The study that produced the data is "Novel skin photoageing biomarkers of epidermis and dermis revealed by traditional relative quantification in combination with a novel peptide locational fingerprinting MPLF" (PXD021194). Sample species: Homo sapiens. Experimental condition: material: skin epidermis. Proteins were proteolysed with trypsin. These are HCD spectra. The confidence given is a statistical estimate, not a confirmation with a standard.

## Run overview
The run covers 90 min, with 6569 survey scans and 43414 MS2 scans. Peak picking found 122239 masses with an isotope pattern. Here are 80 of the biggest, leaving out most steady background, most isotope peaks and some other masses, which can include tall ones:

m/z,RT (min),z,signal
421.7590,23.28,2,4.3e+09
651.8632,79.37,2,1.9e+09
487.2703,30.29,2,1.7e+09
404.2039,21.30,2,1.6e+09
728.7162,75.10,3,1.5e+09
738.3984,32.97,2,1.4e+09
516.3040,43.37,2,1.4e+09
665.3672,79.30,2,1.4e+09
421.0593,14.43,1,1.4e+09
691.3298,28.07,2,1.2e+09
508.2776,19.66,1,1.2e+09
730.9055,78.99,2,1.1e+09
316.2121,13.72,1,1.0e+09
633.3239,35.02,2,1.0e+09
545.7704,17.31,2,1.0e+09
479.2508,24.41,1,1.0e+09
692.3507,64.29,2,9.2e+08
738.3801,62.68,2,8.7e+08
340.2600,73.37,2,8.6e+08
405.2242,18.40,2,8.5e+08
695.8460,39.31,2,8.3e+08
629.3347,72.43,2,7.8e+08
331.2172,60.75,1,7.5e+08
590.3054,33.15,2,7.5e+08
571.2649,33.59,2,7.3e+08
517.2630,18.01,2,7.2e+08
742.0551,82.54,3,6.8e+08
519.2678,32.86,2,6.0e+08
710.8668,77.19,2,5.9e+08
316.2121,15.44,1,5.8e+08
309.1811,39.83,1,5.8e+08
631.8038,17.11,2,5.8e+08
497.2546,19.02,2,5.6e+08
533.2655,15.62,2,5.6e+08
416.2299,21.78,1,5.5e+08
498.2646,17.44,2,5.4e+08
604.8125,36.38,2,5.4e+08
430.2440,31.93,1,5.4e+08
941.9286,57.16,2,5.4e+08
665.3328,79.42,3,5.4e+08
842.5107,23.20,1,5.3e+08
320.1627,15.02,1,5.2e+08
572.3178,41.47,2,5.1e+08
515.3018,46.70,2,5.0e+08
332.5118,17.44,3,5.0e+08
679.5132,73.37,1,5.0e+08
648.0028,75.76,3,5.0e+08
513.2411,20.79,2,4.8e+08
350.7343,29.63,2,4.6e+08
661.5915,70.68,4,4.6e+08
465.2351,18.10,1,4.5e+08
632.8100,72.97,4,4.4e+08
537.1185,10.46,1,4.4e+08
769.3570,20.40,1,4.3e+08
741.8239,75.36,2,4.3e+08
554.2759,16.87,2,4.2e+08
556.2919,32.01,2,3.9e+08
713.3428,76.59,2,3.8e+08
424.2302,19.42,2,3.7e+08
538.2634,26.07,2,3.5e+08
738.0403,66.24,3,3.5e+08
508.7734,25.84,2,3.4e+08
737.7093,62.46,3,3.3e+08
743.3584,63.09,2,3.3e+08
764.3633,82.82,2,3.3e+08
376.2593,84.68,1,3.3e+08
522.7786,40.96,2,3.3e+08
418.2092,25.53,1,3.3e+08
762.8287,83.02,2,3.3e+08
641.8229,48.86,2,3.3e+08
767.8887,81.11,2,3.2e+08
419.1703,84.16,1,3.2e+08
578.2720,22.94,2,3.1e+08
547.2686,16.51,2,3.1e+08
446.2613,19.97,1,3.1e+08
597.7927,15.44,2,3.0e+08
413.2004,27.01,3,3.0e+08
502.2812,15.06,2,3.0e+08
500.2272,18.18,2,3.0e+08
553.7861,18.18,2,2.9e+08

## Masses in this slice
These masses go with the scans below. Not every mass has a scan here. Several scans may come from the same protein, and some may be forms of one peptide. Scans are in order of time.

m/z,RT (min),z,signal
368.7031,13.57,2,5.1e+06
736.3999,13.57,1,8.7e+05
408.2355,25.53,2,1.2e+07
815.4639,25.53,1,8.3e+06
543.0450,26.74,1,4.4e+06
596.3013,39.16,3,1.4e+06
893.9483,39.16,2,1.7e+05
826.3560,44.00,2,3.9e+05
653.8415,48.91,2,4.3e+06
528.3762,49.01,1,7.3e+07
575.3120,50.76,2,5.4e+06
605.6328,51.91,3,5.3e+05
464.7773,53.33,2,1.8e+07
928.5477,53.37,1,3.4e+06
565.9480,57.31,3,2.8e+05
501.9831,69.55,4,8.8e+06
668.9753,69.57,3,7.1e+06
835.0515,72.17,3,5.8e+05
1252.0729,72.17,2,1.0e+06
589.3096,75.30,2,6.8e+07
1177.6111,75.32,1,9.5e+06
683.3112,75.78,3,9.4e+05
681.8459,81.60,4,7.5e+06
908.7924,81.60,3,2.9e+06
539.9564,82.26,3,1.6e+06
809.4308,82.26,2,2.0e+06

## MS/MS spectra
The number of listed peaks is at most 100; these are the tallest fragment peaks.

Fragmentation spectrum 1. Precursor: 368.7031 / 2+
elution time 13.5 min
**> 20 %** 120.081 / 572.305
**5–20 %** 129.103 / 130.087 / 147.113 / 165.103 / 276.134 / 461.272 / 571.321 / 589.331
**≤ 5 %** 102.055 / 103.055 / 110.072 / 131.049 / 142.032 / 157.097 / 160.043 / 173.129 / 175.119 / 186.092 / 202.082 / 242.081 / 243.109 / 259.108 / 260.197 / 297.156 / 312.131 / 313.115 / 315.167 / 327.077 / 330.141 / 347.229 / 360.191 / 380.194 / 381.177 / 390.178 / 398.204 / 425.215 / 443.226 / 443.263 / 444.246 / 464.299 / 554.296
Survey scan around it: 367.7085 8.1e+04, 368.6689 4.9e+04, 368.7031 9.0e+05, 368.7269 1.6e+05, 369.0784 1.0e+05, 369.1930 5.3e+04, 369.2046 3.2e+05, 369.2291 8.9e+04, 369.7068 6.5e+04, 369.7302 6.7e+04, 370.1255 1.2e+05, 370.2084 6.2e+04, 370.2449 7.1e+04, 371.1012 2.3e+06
Labelled peaks: 147.113: y1 +K; 260.197: y2 +L; 347.229: y3 +S; 589.331: y6 +GGQ; 390.178: b4; 129.103: y1-H2O; 130.087: y1-NH3; 571.321: y6-H2O; 572.305: y6-NH3; 360.191: p-NH3^2; 243.109: int(GGQ); 330.141: int(GGQS); 120.081: imm. F
Interpretation: FGGQSLK [95%]
Protein: Succinate dehydrogenase [ubiquinone] flavoprotein subunit, mitochondrial (SDHA, P31040)

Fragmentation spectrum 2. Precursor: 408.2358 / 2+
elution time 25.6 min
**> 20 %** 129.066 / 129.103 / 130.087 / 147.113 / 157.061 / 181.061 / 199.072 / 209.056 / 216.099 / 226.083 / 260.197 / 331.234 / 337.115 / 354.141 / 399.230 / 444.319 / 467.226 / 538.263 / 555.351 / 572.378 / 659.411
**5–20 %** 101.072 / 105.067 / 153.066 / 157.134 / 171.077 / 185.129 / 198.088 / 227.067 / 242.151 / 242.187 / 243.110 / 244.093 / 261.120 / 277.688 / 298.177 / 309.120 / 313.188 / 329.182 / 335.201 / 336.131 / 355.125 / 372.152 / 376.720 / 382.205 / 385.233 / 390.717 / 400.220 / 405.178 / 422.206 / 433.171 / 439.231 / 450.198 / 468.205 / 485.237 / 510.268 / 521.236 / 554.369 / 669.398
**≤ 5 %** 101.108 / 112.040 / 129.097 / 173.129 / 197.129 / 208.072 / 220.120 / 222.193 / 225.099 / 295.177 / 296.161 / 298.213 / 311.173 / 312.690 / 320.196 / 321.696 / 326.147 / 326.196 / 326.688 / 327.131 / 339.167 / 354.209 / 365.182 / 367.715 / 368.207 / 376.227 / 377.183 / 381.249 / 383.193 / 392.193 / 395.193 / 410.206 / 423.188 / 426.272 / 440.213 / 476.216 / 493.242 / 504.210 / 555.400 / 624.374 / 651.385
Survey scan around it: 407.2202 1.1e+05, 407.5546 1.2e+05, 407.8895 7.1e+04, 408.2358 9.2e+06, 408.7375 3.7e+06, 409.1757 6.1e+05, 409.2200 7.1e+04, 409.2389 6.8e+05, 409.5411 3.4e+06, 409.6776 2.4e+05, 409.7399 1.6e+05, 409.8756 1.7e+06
Labelled peaks: 147.113: y1 +K; 260.197: y2 +I; 331.234: y3 +A; 444.319: y4 +L; 572.378: y5 +Q; 244.093: b2 +EN; 372.152: b3 +Q; 485.237: b4 +L; 129.103: y1-H2O; 130.087: y1-NH3; 242.187: y2-H2O; 555.351: y5-NH3; 669.398: y6-NH3; 335.201: y6-NH3^2; 226.083: b2-H2O; 227.067: b2-NH3; 354.141: b3-H2O; 355.125: b3-NH3; 467.226: b4-H2O; 468.205: b4-NH3; 538.263: b5-H2O; 216.099: a2; 399.230: p-H2O^2; 157.134: int(LA-CO); 185.129: int(LA); 242.151: int(QL); 243.110: int(NQ); 298.213: int(LAI); 313.188: int(QLA); 426.272: int(QLAI); 101.072: imm. Q; 101.108: imm. K
Interpretation: ENQLAIK [99%]
Protein: Nesprin-2 (SYNE2, Q8WXH0)

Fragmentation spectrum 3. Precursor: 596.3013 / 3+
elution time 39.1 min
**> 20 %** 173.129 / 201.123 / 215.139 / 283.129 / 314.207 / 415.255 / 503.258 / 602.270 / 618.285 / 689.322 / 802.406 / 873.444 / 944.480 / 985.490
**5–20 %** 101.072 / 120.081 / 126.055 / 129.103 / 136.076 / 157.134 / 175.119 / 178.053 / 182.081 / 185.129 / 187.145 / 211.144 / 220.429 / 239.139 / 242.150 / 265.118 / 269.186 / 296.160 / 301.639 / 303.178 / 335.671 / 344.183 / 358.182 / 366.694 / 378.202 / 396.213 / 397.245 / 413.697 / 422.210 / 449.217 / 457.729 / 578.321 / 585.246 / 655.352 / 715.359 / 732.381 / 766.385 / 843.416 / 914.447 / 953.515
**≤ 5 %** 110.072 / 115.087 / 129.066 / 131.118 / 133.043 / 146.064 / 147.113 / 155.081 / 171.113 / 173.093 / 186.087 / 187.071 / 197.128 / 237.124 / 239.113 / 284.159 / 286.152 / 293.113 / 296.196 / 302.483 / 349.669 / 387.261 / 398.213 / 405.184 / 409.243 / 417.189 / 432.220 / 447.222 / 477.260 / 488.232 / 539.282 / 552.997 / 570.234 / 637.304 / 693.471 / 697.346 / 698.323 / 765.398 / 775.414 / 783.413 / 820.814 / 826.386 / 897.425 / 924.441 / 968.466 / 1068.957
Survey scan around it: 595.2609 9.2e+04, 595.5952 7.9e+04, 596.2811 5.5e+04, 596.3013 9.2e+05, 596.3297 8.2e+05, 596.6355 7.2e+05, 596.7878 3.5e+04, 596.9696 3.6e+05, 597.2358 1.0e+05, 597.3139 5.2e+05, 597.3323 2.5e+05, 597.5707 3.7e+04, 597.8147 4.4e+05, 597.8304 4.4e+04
Labelled peaks: 175.119: y1 +R; 303.178: y2 +Q; 432.220: y3 +E; 503.258: y4 +A; 618.285: y5 +D; 689.322: y6 +A; 802.406: y7 +I; 873.444: y8 +A; 944.480: y9 +A; 417.189: b3 +KQC[+57.0215]; 488.232: b4 +A; 602.270: b5 +N; 301.639: b5^2; 715.359: b6 +L; 358.182: b6^2; 843.416: b7 +Q; 422.210: b7^2; 914.447: b8 +A; 457.729: b8^2; 985.490: b9 +A; 286.152: y2-NH3; 120.081: b2-H2O^2; 585.246: b5-NH3; 697.346: b6-H2O; 698.323: b6-NH3; 349.669: b6-NH3^2; 826.386: b7-NH3; 413.697: b7-NH3^2; 897.425: b8-NH3; 449.217: b8-NH3^2; 968.466: b9-NH3; 157.134: int(AI-CO); 185.129: int(AI); 186.087: int(AN); 187.071: int(AD); 242.150: int(LQ); 101.072: imm. Q; 133.043: imm. C(cam)
Interpretation: KQC[+57.0215]ANLQAAIADAEQR [99%]
Protein: Keratin, type II cytoskeletal 6B (KRT6B, P04259) (or a close relative)

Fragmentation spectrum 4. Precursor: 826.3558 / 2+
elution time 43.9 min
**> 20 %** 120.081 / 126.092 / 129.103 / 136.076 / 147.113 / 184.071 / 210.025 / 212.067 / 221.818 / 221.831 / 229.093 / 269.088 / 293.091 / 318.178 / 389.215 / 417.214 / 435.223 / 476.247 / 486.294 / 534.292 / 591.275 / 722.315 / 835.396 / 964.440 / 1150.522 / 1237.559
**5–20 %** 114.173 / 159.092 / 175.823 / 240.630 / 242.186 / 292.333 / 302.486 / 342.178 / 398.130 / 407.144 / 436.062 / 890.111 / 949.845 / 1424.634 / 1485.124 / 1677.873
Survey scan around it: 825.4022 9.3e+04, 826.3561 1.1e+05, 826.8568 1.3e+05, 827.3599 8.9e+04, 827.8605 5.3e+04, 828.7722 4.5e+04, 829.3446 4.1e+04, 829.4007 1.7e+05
Labelled peaks: 147.113: y1 +K; 318.178: y3 +GN; 389.215: y4 +A; 476.247: y5 +S; 591.275: y6 +D; 722.315: y7 +M; 835.396: y8 +L; 964.440: y9 +E; 1150.522: y10 +W; 1237.559: y11 +S; 229.093: b2 +NN; 129.103: y1-H2O; 212.067: b2-NH3; 269.088: b3-NH3; 398.130: b4-NH3; 159.092: imm. W
Interpretation: NNGESWELMDSAGNK [99%]
Protein: Periplakin (PPL, O60437)

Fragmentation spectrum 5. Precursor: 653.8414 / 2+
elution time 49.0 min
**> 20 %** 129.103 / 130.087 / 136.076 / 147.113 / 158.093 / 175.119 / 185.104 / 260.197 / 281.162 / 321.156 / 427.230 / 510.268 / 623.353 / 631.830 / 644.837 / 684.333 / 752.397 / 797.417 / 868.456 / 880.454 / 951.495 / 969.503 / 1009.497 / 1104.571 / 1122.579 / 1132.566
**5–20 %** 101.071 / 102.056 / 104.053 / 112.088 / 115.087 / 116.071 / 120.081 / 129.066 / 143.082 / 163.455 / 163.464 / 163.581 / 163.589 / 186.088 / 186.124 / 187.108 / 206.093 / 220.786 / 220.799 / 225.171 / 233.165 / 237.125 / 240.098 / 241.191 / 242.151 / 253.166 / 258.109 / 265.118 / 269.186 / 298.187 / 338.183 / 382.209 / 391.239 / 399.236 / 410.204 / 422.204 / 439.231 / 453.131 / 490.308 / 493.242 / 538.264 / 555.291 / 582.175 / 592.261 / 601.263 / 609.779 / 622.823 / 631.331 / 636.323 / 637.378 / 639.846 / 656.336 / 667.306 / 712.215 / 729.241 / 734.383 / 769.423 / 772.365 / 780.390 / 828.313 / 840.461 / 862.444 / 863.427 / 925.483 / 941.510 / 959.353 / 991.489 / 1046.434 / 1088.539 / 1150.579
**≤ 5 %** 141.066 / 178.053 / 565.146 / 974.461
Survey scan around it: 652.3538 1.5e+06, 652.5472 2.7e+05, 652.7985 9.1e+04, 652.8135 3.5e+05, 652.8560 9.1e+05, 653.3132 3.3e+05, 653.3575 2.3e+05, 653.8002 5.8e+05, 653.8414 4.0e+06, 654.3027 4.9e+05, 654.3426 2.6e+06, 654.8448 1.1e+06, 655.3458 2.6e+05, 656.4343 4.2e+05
Labelled peaks: 175.119: y1 +R; 338.183: y2 +Y; 439.231: y3 +T; 510.268: y4 +A; 623.353: y5 +I; 752.397: y6 +E; 555.291: b5; 684.333: b6 +E; 797.417: b7 +I; 868.456: b8 +A; 969.503: b9 +T; 1132.566: b10 +Y; 158.093: y1-NH3; 321.156: y2-NH3; 422.204: y3-NH3; 493.242: y4-NH3; 734.383: y6-H2O; 538.264: b5-NH3; 667.306: b6-NH3; 780.390: b7-NH3; 951.495: b9-H2O; 656.336: a6; 769.423: a7; 840.461: a8; 941.510: a9; 1104.571: a10; 644.837: p-H2O^2; 237.125: int(TY-CO); 265.118: int(TY); 399.236: int(RLE); 102.056: imm. E; 112.088: imm. R-NH3; 136.076: imm. Y
Interpretation: [+27.9949]-ARLEGEIATYR [70%]; alternatively [+27.9949]-ARLGEEIATYR [5%]; alternatively something unlisted [25%]
Two adjacent residues could be the other way round.
Protein: Keratin, type I cuticular Ha6 (KRT36, O76013) (or a close relative), if the peptide is right

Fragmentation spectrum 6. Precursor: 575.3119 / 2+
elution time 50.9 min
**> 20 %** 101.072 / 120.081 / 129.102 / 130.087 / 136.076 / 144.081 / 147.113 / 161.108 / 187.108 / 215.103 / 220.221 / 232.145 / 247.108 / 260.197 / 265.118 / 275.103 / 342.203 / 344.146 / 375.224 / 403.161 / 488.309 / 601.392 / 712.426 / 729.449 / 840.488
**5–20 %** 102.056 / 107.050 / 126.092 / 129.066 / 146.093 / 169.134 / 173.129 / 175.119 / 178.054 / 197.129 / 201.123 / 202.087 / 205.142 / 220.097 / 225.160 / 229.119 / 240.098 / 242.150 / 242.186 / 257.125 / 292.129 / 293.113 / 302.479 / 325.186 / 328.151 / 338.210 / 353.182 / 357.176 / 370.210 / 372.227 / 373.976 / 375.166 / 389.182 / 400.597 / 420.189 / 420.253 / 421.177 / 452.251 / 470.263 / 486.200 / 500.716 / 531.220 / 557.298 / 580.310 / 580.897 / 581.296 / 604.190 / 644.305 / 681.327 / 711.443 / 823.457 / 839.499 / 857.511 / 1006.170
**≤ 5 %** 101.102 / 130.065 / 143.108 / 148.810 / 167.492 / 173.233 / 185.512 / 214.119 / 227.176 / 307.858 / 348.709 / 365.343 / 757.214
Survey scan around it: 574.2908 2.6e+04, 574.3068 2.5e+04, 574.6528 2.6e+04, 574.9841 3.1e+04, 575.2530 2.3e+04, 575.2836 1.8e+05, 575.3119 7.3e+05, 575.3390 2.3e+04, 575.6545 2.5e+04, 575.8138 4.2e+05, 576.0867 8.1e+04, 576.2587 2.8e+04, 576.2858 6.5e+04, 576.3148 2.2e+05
Labelled peaks: 147.113: y1 +K; 260.197: y2 +L; 488.309: y4 +VE; 601.392: y5 +I; 729.449: y6 +Q; 857.511: y7 +Q; 293.113: b2 +EY; 421.177: b3 +Q; 129.102: y1-H2O; 130.087: y1-NH3; 242.186: y2-H2O; 711.443: y6-H2O; 712.426: y6-NH3; 839.499: y7-H2O; 840.488: y7-NH3; 420.253: y7-H2O^2; 275.103: b2-H2O; 403.161: b3-H2O; 531.220: b4-H2O; 644.305: b5-H2O; 102.056: a1; 265.118: a2; 201.123: int(VE-CO); 229.119: int(VE); 242.150: int(QI); 257.125: int(QQ); 292.129: int(YQ); 342.203: int(IVE); 370.210: int(QQI); 420.189: int(YQQ); 470.263: int(QIVE); 101.072: imm. Q; 136.076: imm. Y
Interpretation: EYQQIVELK [45%]; alternatively YEQQIVELK [25%]; alternatively something unlisted [30%]
Two adjacent residues could be the other way round.

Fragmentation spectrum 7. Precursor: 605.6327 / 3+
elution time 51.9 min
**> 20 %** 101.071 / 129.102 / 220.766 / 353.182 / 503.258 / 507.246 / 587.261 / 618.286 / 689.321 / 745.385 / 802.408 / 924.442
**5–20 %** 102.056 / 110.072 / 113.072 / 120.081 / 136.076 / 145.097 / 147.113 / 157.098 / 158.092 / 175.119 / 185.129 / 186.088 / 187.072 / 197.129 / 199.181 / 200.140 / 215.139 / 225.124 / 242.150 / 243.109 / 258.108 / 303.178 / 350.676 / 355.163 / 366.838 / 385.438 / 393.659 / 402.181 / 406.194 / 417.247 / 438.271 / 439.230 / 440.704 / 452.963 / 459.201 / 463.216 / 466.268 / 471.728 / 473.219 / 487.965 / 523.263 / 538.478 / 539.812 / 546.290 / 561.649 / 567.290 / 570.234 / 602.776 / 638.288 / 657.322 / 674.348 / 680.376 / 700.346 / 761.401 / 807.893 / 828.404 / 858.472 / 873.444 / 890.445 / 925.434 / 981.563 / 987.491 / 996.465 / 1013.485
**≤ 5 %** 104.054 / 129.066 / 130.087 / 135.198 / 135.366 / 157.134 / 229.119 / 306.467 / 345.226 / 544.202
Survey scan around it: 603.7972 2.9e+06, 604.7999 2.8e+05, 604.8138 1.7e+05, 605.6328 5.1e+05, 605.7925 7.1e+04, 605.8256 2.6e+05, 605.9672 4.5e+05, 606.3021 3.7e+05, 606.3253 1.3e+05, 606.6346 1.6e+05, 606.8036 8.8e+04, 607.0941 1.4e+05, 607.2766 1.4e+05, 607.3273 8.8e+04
Compared with scan 3, the neutral mass is about 27.99 Da heavier. The peaks in common include that scan's y1, y2, y4, y5, y6, y7 and y8. Shifted by that mass, divided by the ion's charge: scan 3's b8^2 to 471.728, b9 to 1013.485.
Labelled peaks: 175.119: y1 +R; 303.178: y2 +Q; 503.258: y4 +AE; 618.286: y5 +D; 689.321: y6 +A; 802.408: y7 +I; 873.444: y8 +A; 157.098: b1 +[+27.9949]-K; 471.728: b8^2; 1013.485: b9 +A; 507.246: b9^2; 158.092: y1-NH3; 924.442: b8-H2O; 463.216: b8-NH3^2; 996.465: b9-NH3; 129.102: a1; 258.108: int(ADA); 459.201: int(C[+57.0215]ANL); 101.071: imm. Q; 102.056: imm. E
Interpretation: [+27.9949]-KQC[+57.0215]ANLQAAIADAEQR [70%]; alternatively something unlisted [30%]
Protein: Keratin, type II cytoskeletal 6B (KRT6B, P04259) (or a close relative), if the peptide is right

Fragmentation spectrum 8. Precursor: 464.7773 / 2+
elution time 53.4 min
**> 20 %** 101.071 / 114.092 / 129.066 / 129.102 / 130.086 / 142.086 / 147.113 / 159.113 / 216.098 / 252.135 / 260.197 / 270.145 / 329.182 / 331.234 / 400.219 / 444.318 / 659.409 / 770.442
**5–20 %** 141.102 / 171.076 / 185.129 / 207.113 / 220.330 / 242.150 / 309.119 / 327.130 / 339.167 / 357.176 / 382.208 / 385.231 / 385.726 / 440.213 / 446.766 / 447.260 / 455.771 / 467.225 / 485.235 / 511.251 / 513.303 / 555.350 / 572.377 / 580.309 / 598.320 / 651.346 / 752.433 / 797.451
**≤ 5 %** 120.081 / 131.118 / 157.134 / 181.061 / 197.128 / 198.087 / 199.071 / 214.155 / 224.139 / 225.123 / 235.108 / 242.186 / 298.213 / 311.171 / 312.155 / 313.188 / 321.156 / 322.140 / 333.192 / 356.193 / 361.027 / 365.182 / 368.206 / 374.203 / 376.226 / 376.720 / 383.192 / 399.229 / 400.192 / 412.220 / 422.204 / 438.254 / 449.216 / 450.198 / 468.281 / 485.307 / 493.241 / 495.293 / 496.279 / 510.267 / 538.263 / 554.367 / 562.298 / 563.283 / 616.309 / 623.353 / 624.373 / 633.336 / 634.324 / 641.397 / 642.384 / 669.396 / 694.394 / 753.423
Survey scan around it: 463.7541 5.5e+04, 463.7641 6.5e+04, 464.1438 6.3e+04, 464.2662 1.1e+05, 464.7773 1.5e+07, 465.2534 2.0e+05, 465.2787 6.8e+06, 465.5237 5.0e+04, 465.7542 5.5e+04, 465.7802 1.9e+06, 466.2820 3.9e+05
Compared with scan 2, this peptide measures about 113.08 Da heavier. Recurring here: scan 2's y1, y2, y3, y4 and y5. Shifted by that mass: that scan's b2 to 357.176 (b3 here), b3 to 485.235 (b4 here), b4 to 598.320 (b5 here).
Labelled peaks: 147.113: y1 +K; 260.197: y2 +I; 331.234: y3 +A; 444.318: y4 +L; 572.377: y5 +Q; 357.176: b3 +IEN; 485.235: b4 +Q; 598.320: b5 +L; 129.102: y1-H2O; 130.086: y1-NH3; 242.186: y2-H2O; 555.350: y5-NH3; 669.396: y6-NH3; 797.451: y7-H2O; 399.229: y7-H2O^2; 225.123: b2-H2O; 339.167: b3-H2O; 467.225: b4-H2O; 580.309: b5-H2O; 651.346: b6-H2O; 329.182: a3; 455.771: p-H2O^2; 298.213: int(LAI); 313.188: int(QLA); 356.193: int(NQL); 101.071: imm. Q
Interpretation: IENQLAIK [90%]; alternatively EINQLAIK [10%]
Two adjacent residues could be the other way round.
Protein: Nesprin-2 (SYNE2, Q8WXH0)

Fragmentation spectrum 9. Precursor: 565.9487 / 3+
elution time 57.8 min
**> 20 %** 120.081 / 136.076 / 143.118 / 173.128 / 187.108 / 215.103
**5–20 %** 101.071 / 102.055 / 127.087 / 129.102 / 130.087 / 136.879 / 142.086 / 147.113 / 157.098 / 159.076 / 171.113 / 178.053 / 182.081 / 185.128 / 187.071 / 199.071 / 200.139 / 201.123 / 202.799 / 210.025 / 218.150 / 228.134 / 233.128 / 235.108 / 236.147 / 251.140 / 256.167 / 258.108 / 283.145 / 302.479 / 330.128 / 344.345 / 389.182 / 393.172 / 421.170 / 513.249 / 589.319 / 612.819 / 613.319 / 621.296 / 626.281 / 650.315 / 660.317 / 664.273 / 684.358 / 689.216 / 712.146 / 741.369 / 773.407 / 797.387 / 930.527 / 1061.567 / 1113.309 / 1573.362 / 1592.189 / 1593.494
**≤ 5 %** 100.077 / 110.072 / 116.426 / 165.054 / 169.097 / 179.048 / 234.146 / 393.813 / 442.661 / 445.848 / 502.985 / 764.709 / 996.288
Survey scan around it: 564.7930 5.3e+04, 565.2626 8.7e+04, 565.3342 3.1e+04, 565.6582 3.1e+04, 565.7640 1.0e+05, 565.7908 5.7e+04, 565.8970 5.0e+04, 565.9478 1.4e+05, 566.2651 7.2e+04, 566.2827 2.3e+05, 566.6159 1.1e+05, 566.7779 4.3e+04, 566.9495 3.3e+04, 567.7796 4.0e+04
Labelled peaks: 147.113: y1 +K; 218.150: y2 +A; 589.319: y5 +ELE; 930.527: y8 +NKV; 1061.567: y9 +M; 612.819: y10^2 +Y; 741.369: y13^2 +DAA; 215.103: b2 +DV; 330.128: b3 +D; 129.102: y1-H2O; 130.087: y1-NH3; 200.139: y2-H2O; 201.123: y2-NH3; 187.108: a2; 258.108: int(DAA); 421.170: int(DAAY); 102.055: imm. E; 136.076: imm. Y; 613.319: y10^2+i
Interpretation: DVDAAYMNKVELEAK [85%]; alternatively something unlisted [15%]
Protein: Keratin, type II cytoskeletal 5 (KRT5, P13647) (or a close relative)

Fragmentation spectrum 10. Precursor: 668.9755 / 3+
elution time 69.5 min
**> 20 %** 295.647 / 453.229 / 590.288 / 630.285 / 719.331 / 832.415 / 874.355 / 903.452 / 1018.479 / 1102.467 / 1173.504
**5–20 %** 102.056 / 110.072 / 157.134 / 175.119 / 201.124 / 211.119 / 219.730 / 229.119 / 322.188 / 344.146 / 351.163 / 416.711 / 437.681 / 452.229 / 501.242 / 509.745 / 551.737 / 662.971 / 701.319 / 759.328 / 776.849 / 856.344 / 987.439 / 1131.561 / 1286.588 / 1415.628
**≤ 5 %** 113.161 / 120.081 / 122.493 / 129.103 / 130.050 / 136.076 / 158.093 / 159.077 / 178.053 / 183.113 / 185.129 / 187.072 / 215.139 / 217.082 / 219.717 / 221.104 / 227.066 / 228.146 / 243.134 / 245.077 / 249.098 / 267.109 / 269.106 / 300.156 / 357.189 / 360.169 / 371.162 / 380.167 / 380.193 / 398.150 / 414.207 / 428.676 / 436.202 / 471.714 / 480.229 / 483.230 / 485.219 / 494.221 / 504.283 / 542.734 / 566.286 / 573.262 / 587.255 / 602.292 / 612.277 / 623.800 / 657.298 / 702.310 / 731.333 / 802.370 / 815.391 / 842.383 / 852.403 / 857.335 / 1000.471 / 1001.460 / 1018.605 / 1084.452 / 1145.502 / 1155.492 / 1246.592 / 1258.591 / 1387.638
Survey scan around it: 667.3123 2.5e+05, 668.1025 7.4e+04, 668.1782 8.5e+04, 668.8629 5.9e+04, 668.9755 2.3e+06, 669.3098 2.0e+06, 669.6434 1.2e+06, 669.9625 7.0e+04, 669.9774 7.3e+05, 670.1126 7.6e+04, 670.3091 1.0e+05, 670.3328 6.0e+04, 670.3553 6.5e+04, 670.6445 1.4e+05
Labelled peaks: 175.119: y1 +R; 322.188: y2 +F; 453.229: y3 +M; 590.288: y4 +H; 295.647: y4^2; 719.331: y5 +E; 360.169: y5^2; 832.415: y6 +L; 416.711: y6^2; 903.452: y7 +A; 452.229: y7^2; 1018.479: y8 +D; 509.745: y8^2; 1131.561: y9 +L; 566.286: y9^2; 1246.592: y10 +D; 623.800: y10^2; 228.146: b2 +AR; 357.189: b3 +E; 414.207: b4 +G; 501.242: b5 +S; 630.285: b6 +E; 759.328: b7 +E; 380.167: b7^2; 874.355: b8 +D; 437.681: b8^2; 987.439: b9 +L; 494.221: b9^2; 1102.467: b10 +D; 551.737: b10^2; 1173.504: b11 +A; 587.255: b11^2; 1286.588: b12 +L; 1415.628: b13 +E; 776.849: b14^2 +H; 158.093: y1-NH3; 436.202: y3-NH3; 573.262: y4-NH3; 701.319: y5-H2O; 702.310: y5-NH3; 351.163: y5-H2O^2; 815.391: y6-NH3; 1000.471: y8-H2O; 1001.460: y8-NH3; 211.119: b2-NH3; 483.230: b5-H2O; 612.277: b6-H2O; 371.162: b7-H2O^2; 856.344: b8-H2O; 857.335: b8-NH3; 428.676: b8-H2O^2; 485.219: b9-H2O^2; 1084.452: b10-H2O; 542.734: b10-H2O^2; 1155.492: b11-H2O; 602.292: a6; 731.333: a7; 1145.502: a11; 1258.591: a12; 1387.638: a13; 662.971: p-H2O^3; 157.134: int(AL-CO); 159.077: int(EG-CO); 185.129: int(AL); 187.072: int(EG); 201.124: int(DL-CO); 215.139: int(LE-CO); 217.082: int(SE); 227.066: int(ED-H2O); 229.119: int(DL); 243.134: int(LE); 245.077: int(ED); 249.098: int(EH-H2O); 267.109: int(EH); 269.106: int(HM); 300.156: int(LDA); 344.146: int(DLD); 380.193: int(LEH); 398.150: int(EHM); 102.056: imm. E; 110.072: imm. H; 120.081: imm. F
Interpretation: AREGSEEDLDALEHMFR [99%]
Protein: Caspase-14 (CASP14, P31944)

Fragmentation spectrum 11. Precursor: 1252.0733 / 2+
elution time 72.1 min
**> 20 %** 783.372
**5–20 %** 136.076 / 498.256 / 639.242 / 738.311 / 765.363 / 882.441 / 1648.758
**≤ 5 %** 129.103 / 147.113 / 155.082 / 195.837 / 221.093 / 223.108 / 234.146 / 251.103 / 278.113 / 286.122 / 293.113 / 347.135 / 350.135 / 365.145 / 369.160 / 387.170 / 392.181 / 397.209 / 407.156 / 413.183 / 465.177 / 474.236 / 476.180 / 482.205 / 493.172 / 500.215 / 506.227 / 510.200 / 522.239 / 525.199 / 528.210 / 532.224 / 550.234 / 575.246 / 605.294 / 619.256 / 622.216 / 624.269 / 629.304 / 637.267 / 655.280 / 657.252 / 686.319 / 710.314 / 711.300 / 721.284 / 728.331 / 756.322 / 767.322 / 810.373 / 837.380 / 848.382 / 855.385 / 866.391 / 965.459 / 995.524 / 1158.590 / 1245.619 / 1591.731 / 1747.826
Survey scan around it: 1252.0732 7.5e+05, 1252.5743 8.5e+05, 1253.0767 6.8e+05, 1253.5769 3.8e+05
Labelled peaks: 147.113: y1 +K; 234.146: y2 +S; 397.209: y3 +Y; 498.256: y4 +T; 686.319: y6 +GM; 783.372: y7 +P; 882.441: y8 +V; 995.524: y9 +L; 1158.590: y10 +Y; 1245.619: y11 +S; 1591.731: y15; 1648.758: y16 +G; 1747.826: y17 +V; 251.103: b2 +SY; 365.145: b4 +GG; 528.210: b5 +Y; 657.252: b6 +E; 756.322: b7 +V; 855.385: b8 +V; 129.103: y1-H2O; 765.363: y7-H2O; 347.135: b4-H2O; 510.200: b5-H2O; 639.242: b6-H2O; 738.311: b7-H2O; 837.380: b8-H2O; 223.108: a2; 500.215: a5; 728.331: a7; 155.082: int(PG); 221.093: int(YG); 278.113: int(YGG); 286.122: int(PGM); 293.113: int(YE); 350.135: int(GYE); 387.170: int(PGMT); 392.181: int(YEV); 407.156: int(GGYE); 550.234: int(PGMTY); 637.267: int(PGMTYS); 136.076: imm. Y
Interpretation: SYGGYEVVGGSSDSYLVPGMTYSK [99%]
Protein: Corneodesmosin (CDSN, Q15517)

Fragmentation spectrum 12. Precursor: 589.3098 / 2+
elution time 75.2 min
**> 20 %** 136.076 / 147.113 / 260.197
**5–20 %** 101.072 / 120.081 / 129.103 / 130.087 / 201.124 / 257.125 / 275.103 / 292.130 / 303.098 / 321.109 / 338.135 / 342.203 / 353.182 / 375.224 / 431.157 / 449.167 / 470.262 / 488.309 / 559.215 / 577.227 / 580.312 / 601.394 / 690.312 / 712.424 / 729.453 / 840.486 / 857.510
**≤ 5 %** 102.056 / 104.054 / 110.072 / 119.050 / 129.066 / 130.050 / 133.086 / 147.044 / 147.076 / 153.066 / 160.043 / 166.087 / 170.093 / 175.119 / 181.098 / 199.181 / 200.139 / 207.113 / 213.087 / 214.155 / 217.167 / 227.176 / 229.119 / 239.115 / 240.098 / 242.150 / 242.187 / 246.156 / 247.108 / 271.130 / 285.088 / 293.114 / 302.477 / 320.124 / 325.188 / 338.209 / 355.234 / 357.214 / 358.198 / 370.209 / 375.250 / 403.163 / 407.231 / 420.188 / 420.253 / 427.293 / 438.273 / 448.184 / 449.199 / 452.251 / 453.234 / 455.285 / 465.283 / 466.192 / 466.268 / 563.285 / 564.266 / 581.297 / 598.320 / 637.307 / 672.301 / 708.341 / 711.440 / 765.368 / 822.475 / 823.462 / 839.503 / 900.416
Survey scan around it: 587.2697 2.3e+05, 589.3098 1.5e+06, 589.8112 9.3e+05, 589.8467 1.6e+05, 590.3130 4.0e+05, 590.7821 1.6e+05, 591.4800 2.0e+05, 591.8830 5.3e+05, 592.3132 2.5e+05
Labelled peaks: 147.113: y1 +K; 260.197: y2 +L; 488.309: y4 +VE; 601.394: y5 +I; 729.453: y6 +Q; 857.510: y7 +Q; 321.109: b2 +[+27.9949]-YE; 449.167: b3 +Q; 577.227: b4 +Q; 690.312: b5 +I; 129.103: y1-H2O; 130.087: y1-NH3; 242.187: y2-H2O; 711.440: y6-H2O; 712.424: y6-NH3; 839.503: y7-H2O; 840.486: y7-NH3; 420.253: y7-H2O^2; 303.098: b2-H2O; 431.157: b3-H2O; 559.215: b4-H2O; 672.301: b5-H2O; 900.416: b7-H2O; 293.114: a2; 201.124: int(VE-CO); 214.155: int(QI-CO); 229.119: int(VE); 242.150: int(QI); 257.125: int(QQ); 342.203: int(IVE); 370.209: int(QQI); 455.285: int(IVEL); 470.262: int(QIVE); 101.072: imm. Q; 102.056: imm. E; 136.076: imm. Y
Interpretation: [+27.9949]-YEQQIVELK [75%]; alternatively something unlisted [25%]
Protein: Centrosomal protein of 112 kDa (CEP112, Q8N8E3), if the peptide is right

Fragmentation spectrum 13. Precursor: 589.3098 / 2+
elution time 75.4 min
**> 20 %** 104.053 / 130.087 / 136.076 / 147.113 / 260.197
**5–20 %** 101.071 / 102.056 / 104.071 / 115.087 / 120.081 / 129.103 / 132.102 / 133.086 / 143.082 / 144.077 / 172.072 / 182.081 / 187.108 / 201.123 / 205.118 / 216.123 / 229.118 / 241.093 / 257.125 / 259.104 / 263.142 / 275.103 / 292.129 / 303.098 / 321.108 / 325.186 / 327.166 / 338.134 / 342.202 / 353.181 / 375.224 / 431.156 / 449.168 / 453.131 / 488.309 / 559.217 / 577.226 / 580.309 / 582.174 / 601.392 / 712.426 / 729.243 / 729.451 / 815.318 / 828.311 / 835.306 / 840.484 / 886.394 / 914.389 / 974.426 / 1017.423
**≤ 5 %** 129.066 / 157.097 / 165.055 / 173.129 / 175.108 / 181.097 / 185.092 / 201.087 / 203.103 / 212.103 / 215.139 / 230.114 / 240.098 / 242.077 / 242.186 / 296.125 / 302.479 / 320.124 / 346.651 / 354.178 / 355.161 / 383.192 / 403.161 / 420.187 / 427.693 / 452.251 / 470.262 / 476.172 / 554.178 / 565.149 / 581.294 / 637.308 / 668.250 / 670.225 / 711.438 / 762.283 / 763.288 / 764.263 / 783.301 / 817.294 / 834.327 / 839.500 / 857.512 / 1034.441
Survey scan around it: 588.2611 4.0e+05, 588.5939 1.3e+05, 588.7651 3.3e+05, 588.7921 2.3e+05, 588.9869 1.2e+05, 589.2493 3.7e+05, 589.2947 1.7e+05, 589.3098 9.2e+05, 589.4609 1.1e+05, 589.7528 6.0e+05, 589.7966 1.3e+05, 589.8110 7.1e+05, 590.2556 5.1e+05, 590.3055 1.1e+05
Labelled peaks: 147.113: y1 +K; 260.197: y2 +L; 488.309: y4 +VE; 601.392: y5 +I; 729.451: y6 +Q; 857.512: y7 +Q; 321.108: b2 +[+27.9949]-YE; 449.168: b3 +Q; 577.226: b4 +Q; 129.103: y1-H2O; 130.087: y1-NH3; 242.186: y2-H2O; 711.438: y6-H2O; 712.426: y6-NH3; 839.500: y7-H2O; 840.484: y7-NH3; 303.098: b2-H2O; 431.156: b3-H2O; 559.217: b4-H2O; 580.309: p-H2O^2; 342.202: int(IVE); 470.262: int(QIVE); 101.071: imm. Q; 102.056: imm. E; 136.076: imm. Y
Interpretation: [+27.9949]-YEQQIVELK [85%]; alternatively something unlisted [15%]
Protein: Centrosomal protein of 112 kDa (CEP112, Q8N8E3)

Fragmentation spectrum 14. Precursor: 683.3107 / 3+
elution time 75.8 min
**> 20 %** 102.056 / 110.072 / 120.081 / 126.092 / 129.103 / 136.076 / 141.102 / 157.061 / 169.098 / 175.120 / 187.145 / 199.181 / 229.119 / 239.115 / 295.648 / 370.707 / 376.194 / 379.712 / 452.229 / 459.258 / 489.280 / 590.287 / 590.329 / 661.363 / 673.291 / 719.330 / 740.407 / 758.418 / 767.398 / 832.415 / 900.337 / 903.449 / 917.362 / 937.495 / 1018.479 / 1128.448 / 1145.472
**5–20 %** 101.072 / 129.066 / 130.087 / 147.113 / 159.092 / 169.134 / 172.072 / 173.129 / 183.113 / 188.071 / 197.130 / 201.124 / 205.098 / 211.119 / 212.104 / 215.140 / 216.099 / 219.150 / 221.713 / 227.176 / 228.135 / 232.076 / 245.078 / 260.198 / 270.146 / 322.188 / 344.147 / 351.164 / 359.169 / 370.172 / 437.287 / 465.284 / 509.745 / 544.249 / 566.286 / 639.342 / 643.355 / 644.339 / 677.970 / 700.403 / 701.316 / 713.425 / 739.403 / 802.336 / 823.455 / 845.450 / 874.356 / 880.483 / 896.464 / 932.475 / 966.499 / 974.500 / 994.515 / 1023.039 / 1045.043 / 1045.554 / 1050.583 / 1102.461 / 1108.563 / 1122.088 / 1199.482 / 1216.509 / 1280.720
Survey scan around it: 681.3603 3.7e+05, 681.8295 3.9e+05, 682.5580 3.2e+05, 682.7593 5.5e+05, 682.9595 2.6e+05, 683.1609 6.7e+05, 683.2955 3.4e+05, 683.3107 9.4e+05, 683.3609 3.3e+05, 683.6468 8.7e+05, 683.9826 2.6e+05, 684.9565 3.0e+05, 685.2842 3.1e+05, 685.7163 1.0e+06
Labelled peaks: nothing assigned
Interpretation: unknown

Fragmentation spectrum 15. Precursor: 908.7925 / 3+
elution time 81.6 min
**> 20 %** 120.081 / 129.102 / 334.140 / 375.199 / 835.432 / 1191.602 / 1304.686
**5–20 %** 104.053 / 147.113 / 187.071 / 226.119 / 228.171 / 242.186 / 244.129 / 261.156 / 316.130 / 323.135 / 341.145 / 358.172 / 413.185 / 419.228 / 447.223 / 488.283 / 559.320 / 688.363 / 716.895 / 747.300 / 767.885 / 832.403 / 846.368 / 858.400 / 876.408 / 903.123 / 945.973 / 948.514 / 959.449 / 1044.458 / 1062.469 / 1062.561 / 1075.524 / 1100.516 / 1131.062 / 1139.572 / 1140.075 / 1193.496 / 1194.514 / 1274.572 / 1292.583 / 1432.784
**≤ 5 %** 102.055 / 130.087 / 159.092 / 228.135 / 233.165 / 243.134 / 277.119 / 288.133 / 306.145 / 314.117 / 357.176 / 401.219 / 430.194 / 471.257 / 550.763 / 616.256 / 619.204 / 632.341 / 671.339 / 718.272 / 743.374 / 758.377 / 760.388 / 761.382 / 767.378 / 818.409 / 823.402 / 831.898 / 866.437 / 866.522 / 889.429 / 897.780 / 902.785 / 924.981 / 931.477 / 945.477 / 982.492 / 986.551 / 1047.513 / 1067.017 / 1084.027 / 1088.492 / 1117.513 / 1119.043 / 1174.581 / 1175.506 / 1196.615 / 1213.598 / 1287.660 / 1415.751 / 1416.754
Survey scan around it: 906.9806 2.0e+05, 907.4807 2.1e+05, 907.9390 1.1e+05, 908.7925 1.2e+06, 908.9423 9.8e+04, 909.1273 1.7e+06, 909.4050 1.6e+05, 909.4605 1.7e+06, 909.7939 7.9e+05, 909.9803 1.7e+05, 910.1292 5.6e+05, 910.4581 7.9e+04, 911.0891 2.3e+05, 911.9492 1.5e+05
Labelled peaks: 147.113: y1 +K; 261.156: y2 +N; 375.199: y3 +N; 488.283: y4 +L; 559.320: y5 +A; 688.363: y6 +E; 835.432: y7 +F; 948.514: y8 +L; 1062.561: y9 +N; 1191.602: y10 +E; 1304.686: y11 +L; 1432.784: y12 +K; 716.895: y12^2; 924.981: y16^2; 982.492: y17^2 +D; 1075.524: y19^2 +GE; 1139.572: y20^2 +K; 187.071: b2 +EG; 334.140: b3 +F; 447.223: b4 +L; 632.341: b6 +KG; 761.382: b7 +E; 876.408: b8 +D; 1062.469: b10 +GE; 1292.583: b12 +MV; 767.378: b14^2 +KL; 831.898: b15^2 +E; 945.477: b17^2 +NL; 1119.043: b20^2 +FEA; 129.102: y1-H2O; 130.087: y1-NH3; 244.129: y2-NH3; 358.172: y3-NH3; 471.257: y4-NH3; 671.339: y6-NH3; 818.409: y7-NH3; 1174.581: y10-NH3; 1287.660: y11-NH3; 1415.751: y12-NH3; 1067.017: y19-NH3^2; 1131.062: y20-NH3^2; 316.130: b3-H2O; 743.374: b7-H2O; 858.400: b8-H2O; 430.194: b8-NH3^2; 1044.458: b10-H2O; 1175.506: b11-H2O; 1274.572: b12-H2O; 758.377: b14-H2O^2; 102.055: a1; 306.145: a3; 419.228: a4; 902.785: p-H2O^3; 903.123: p-NH3^3; 228.135: int(NL); 228.171: int(VK); 242.186: int(LK); 243.134: int(LE); 277.119: int(FE); 357.176: int(LEN); 104.053: imm. M; 120.081: imm. F; 767.885: b14^2+i; 832.403: b15^2+i; 945.973: b17^2+i; 1140.075: y20^2+i; 1416.754: y12-NH3+i
Interpretation: EGFLKGEDGEMVKLENLFEALNNK [99%]
Protein: Caspase-14 (CASP14, P31944)

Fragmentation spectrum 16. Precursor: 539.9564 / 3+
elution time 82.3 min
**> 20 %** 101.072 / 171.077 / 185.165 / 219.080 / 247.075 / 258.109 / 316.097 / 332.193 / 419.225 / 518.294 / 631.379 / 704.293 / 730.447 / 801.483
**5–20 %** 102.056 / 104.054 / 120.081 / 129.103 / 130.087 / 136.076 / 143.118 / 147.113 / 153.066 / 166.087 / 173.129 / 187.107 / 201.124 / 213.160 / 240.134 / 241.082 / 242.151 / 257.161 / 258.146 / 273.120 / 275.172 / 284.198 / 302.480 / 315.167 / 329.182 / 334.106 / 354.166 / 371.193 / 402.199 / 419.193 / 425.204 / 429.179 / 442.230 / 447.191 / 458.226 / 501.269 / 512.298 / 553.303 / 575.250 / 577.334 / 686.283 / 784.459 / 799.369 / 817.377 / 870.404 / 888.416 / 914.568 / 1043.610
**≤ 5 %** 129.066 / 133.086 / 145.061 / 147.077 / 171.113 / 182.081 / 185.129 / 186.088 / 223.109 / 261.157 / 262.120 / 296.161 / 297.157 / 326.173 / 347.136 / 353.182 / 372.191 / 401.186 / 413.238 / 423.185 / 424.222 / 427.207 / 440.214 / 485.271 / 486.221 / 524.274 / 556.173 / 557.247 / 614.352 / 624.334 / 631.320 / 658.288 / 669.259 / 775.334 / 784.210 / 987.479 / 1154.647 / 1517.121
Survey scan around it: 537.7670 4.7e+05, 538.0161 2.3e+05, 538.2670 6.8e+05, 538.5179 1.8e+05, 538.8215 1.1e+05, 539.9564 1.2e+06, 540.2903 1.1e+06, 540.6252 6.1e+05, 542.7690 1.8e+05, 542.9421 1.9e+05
Labelled peaks: 147.113: y1 +K; 275.172: y2 +Q; 332.193: y3 +G; 419.225: y4 +S; 518.294: y5 +V; 631.379: y6 +L; 730.447: y7 +V; 801.483: y8 +A; 914.568: y9 +L; 1043.610: y10 +E; 247.075: b2 +DM; 334.106: b3 +S; 447.191: b4 +I; 575.250: b5 +Q; 704.293: b6 +E; 817.377: b7 +L; 888.416: b8 +A; 987.479: b9 +V; 129.103: y1-H2O; 130.087: y1-NH3; 257.161: y2-H2O; 258.146: y2-NH3; 315.167: y3-NH3; 402.199: y4-NH3; 501.269: y5-NH3; 614.352: y6-NH3; 784.459: y8-NH3; 1154.647: y11-NH3; 577.334: y11-H2O^2; 316.097: b3-H2O; 429.179: b4-H2O; 686.283: b6-H2O; 799.369: b7-H2O; 870.404: b8-H2O; 219.080: a2; 419.193: a4; 143.118: int(AV-CO); 145.061: int(SG); 171.113: int(AV); 173.129: int(SI-CO); 185.129: int(LA); 185.165: int(VL-CO); 186.088: int(GQ); 187.107: int(VS); 201.124: int(SI); 213.160: int(VL); 242.151: int(IQ); 258.109: int(QE); 273.120: int(SGQ); 284.198: int(LAV); 329.182: int(SIQ); 353.182: int(IQE-H2O); 371.193: int(IQE); 372.191: int(VSGQ); 413.238: int(ELAV); 442.230: int(QELA); 458.226: int(SIQE); 101.072: imm. Q; 102.056: imm. E; 104.054: imm. M
Interpretation: DMSIQELAVLVSGQK [99%]
Protein: Periplakin (PPL, O60437)

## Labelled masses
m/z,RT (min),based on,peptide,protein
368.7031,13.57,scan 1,FGGQSLK,SDHA
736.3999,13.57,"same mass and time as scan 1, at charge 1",FGGQSLK,SDHA
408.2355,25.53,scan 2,ENQLAIK,SYNE2
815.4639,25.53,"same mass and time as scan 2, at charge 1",ENQLAIK,SYNE2
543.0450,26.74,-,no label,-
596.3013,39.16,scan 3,KQC[+57.0215]ANLQAAIADAEQR,KRT6B (or a close relative)
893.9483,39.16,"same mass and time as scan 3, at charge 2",KQC[+57.0215]ANLQAAIADAEQR,KRT6B (or a close relative)
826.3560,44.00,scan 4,NNGESWELMDSAGNK,PPL
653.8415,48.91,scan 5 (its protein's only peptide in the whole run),[+27.9949]-ARLEGEIATYR (uncertain),"KRT36 (or a close relative), if the peptide is right (rests on one peptide)"
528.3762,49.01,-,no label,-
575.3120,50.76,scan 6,EYQQIVELK (only a guess),-
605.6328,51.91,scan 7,[+27.9949]-KQC[+57.0215]ANLQAAIADAEQR (uncertain),"KRT6B (or a close relative), if the peptide is right"
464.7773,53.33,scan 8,IENQLAIK,SYNE2
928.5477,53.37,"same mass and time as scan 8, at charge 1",IENQLAIK,SYNE2
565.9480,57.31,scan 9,DVDAAYMNKVELEAK,KRT5 (or a close relative)
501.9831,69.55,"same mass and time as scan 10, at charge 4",AREGSEEDLDALEHMFR,CASP14
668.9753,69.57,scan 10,AREGSEEDLDALEHMFR,CASP14
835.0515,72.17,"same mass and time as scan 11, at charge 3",SYGGYEVVGGSSDSYLVPGMTYSK,CDSN
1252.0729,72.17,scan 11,SYGGYEVVGGSSDSYLVPGMTYSK,CDSN
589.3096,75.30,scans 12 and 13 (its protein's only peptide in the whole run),[+27.9949]-YEQQIVELK,CEP112 (rests on one peptide)
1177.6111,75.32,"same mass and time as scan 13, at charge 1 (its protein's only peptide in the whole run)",[+27.9949]-YEQQIVELK,CEP112 (rests on one peptide)
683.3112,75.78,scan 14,no label,-
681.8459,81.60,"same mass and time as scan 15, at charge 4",EGFLKGEDGEMVKLENLFEALNNK,CASP14
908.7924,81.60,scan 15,EGFLKGEDGEMVKLENLFEALNNK,CASP14
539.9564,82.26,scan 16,DMSIQELAVLVSGQK,PPL
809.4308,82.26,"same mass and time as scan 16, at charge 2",DMSIQELAVLVSGQK,PPL

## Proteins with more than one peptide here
- Scans 2 and 8: 2 peptides of Nesprin-2 (SYNE2, Q8WXH0). These scans cover residues 5215-5222 of its 6885 residues.
- Scans 4 and 16: 2 peptides of Periplakin (PPL, O60437). These scans cover residues 428-442 and 1742-1756 of its 1756 residues.
- Scans 10 and 15: 2 peptides of Caspase-14 (CASP14, P31944). These scans cover residues 28-44 and 92-115 of its 242 residues.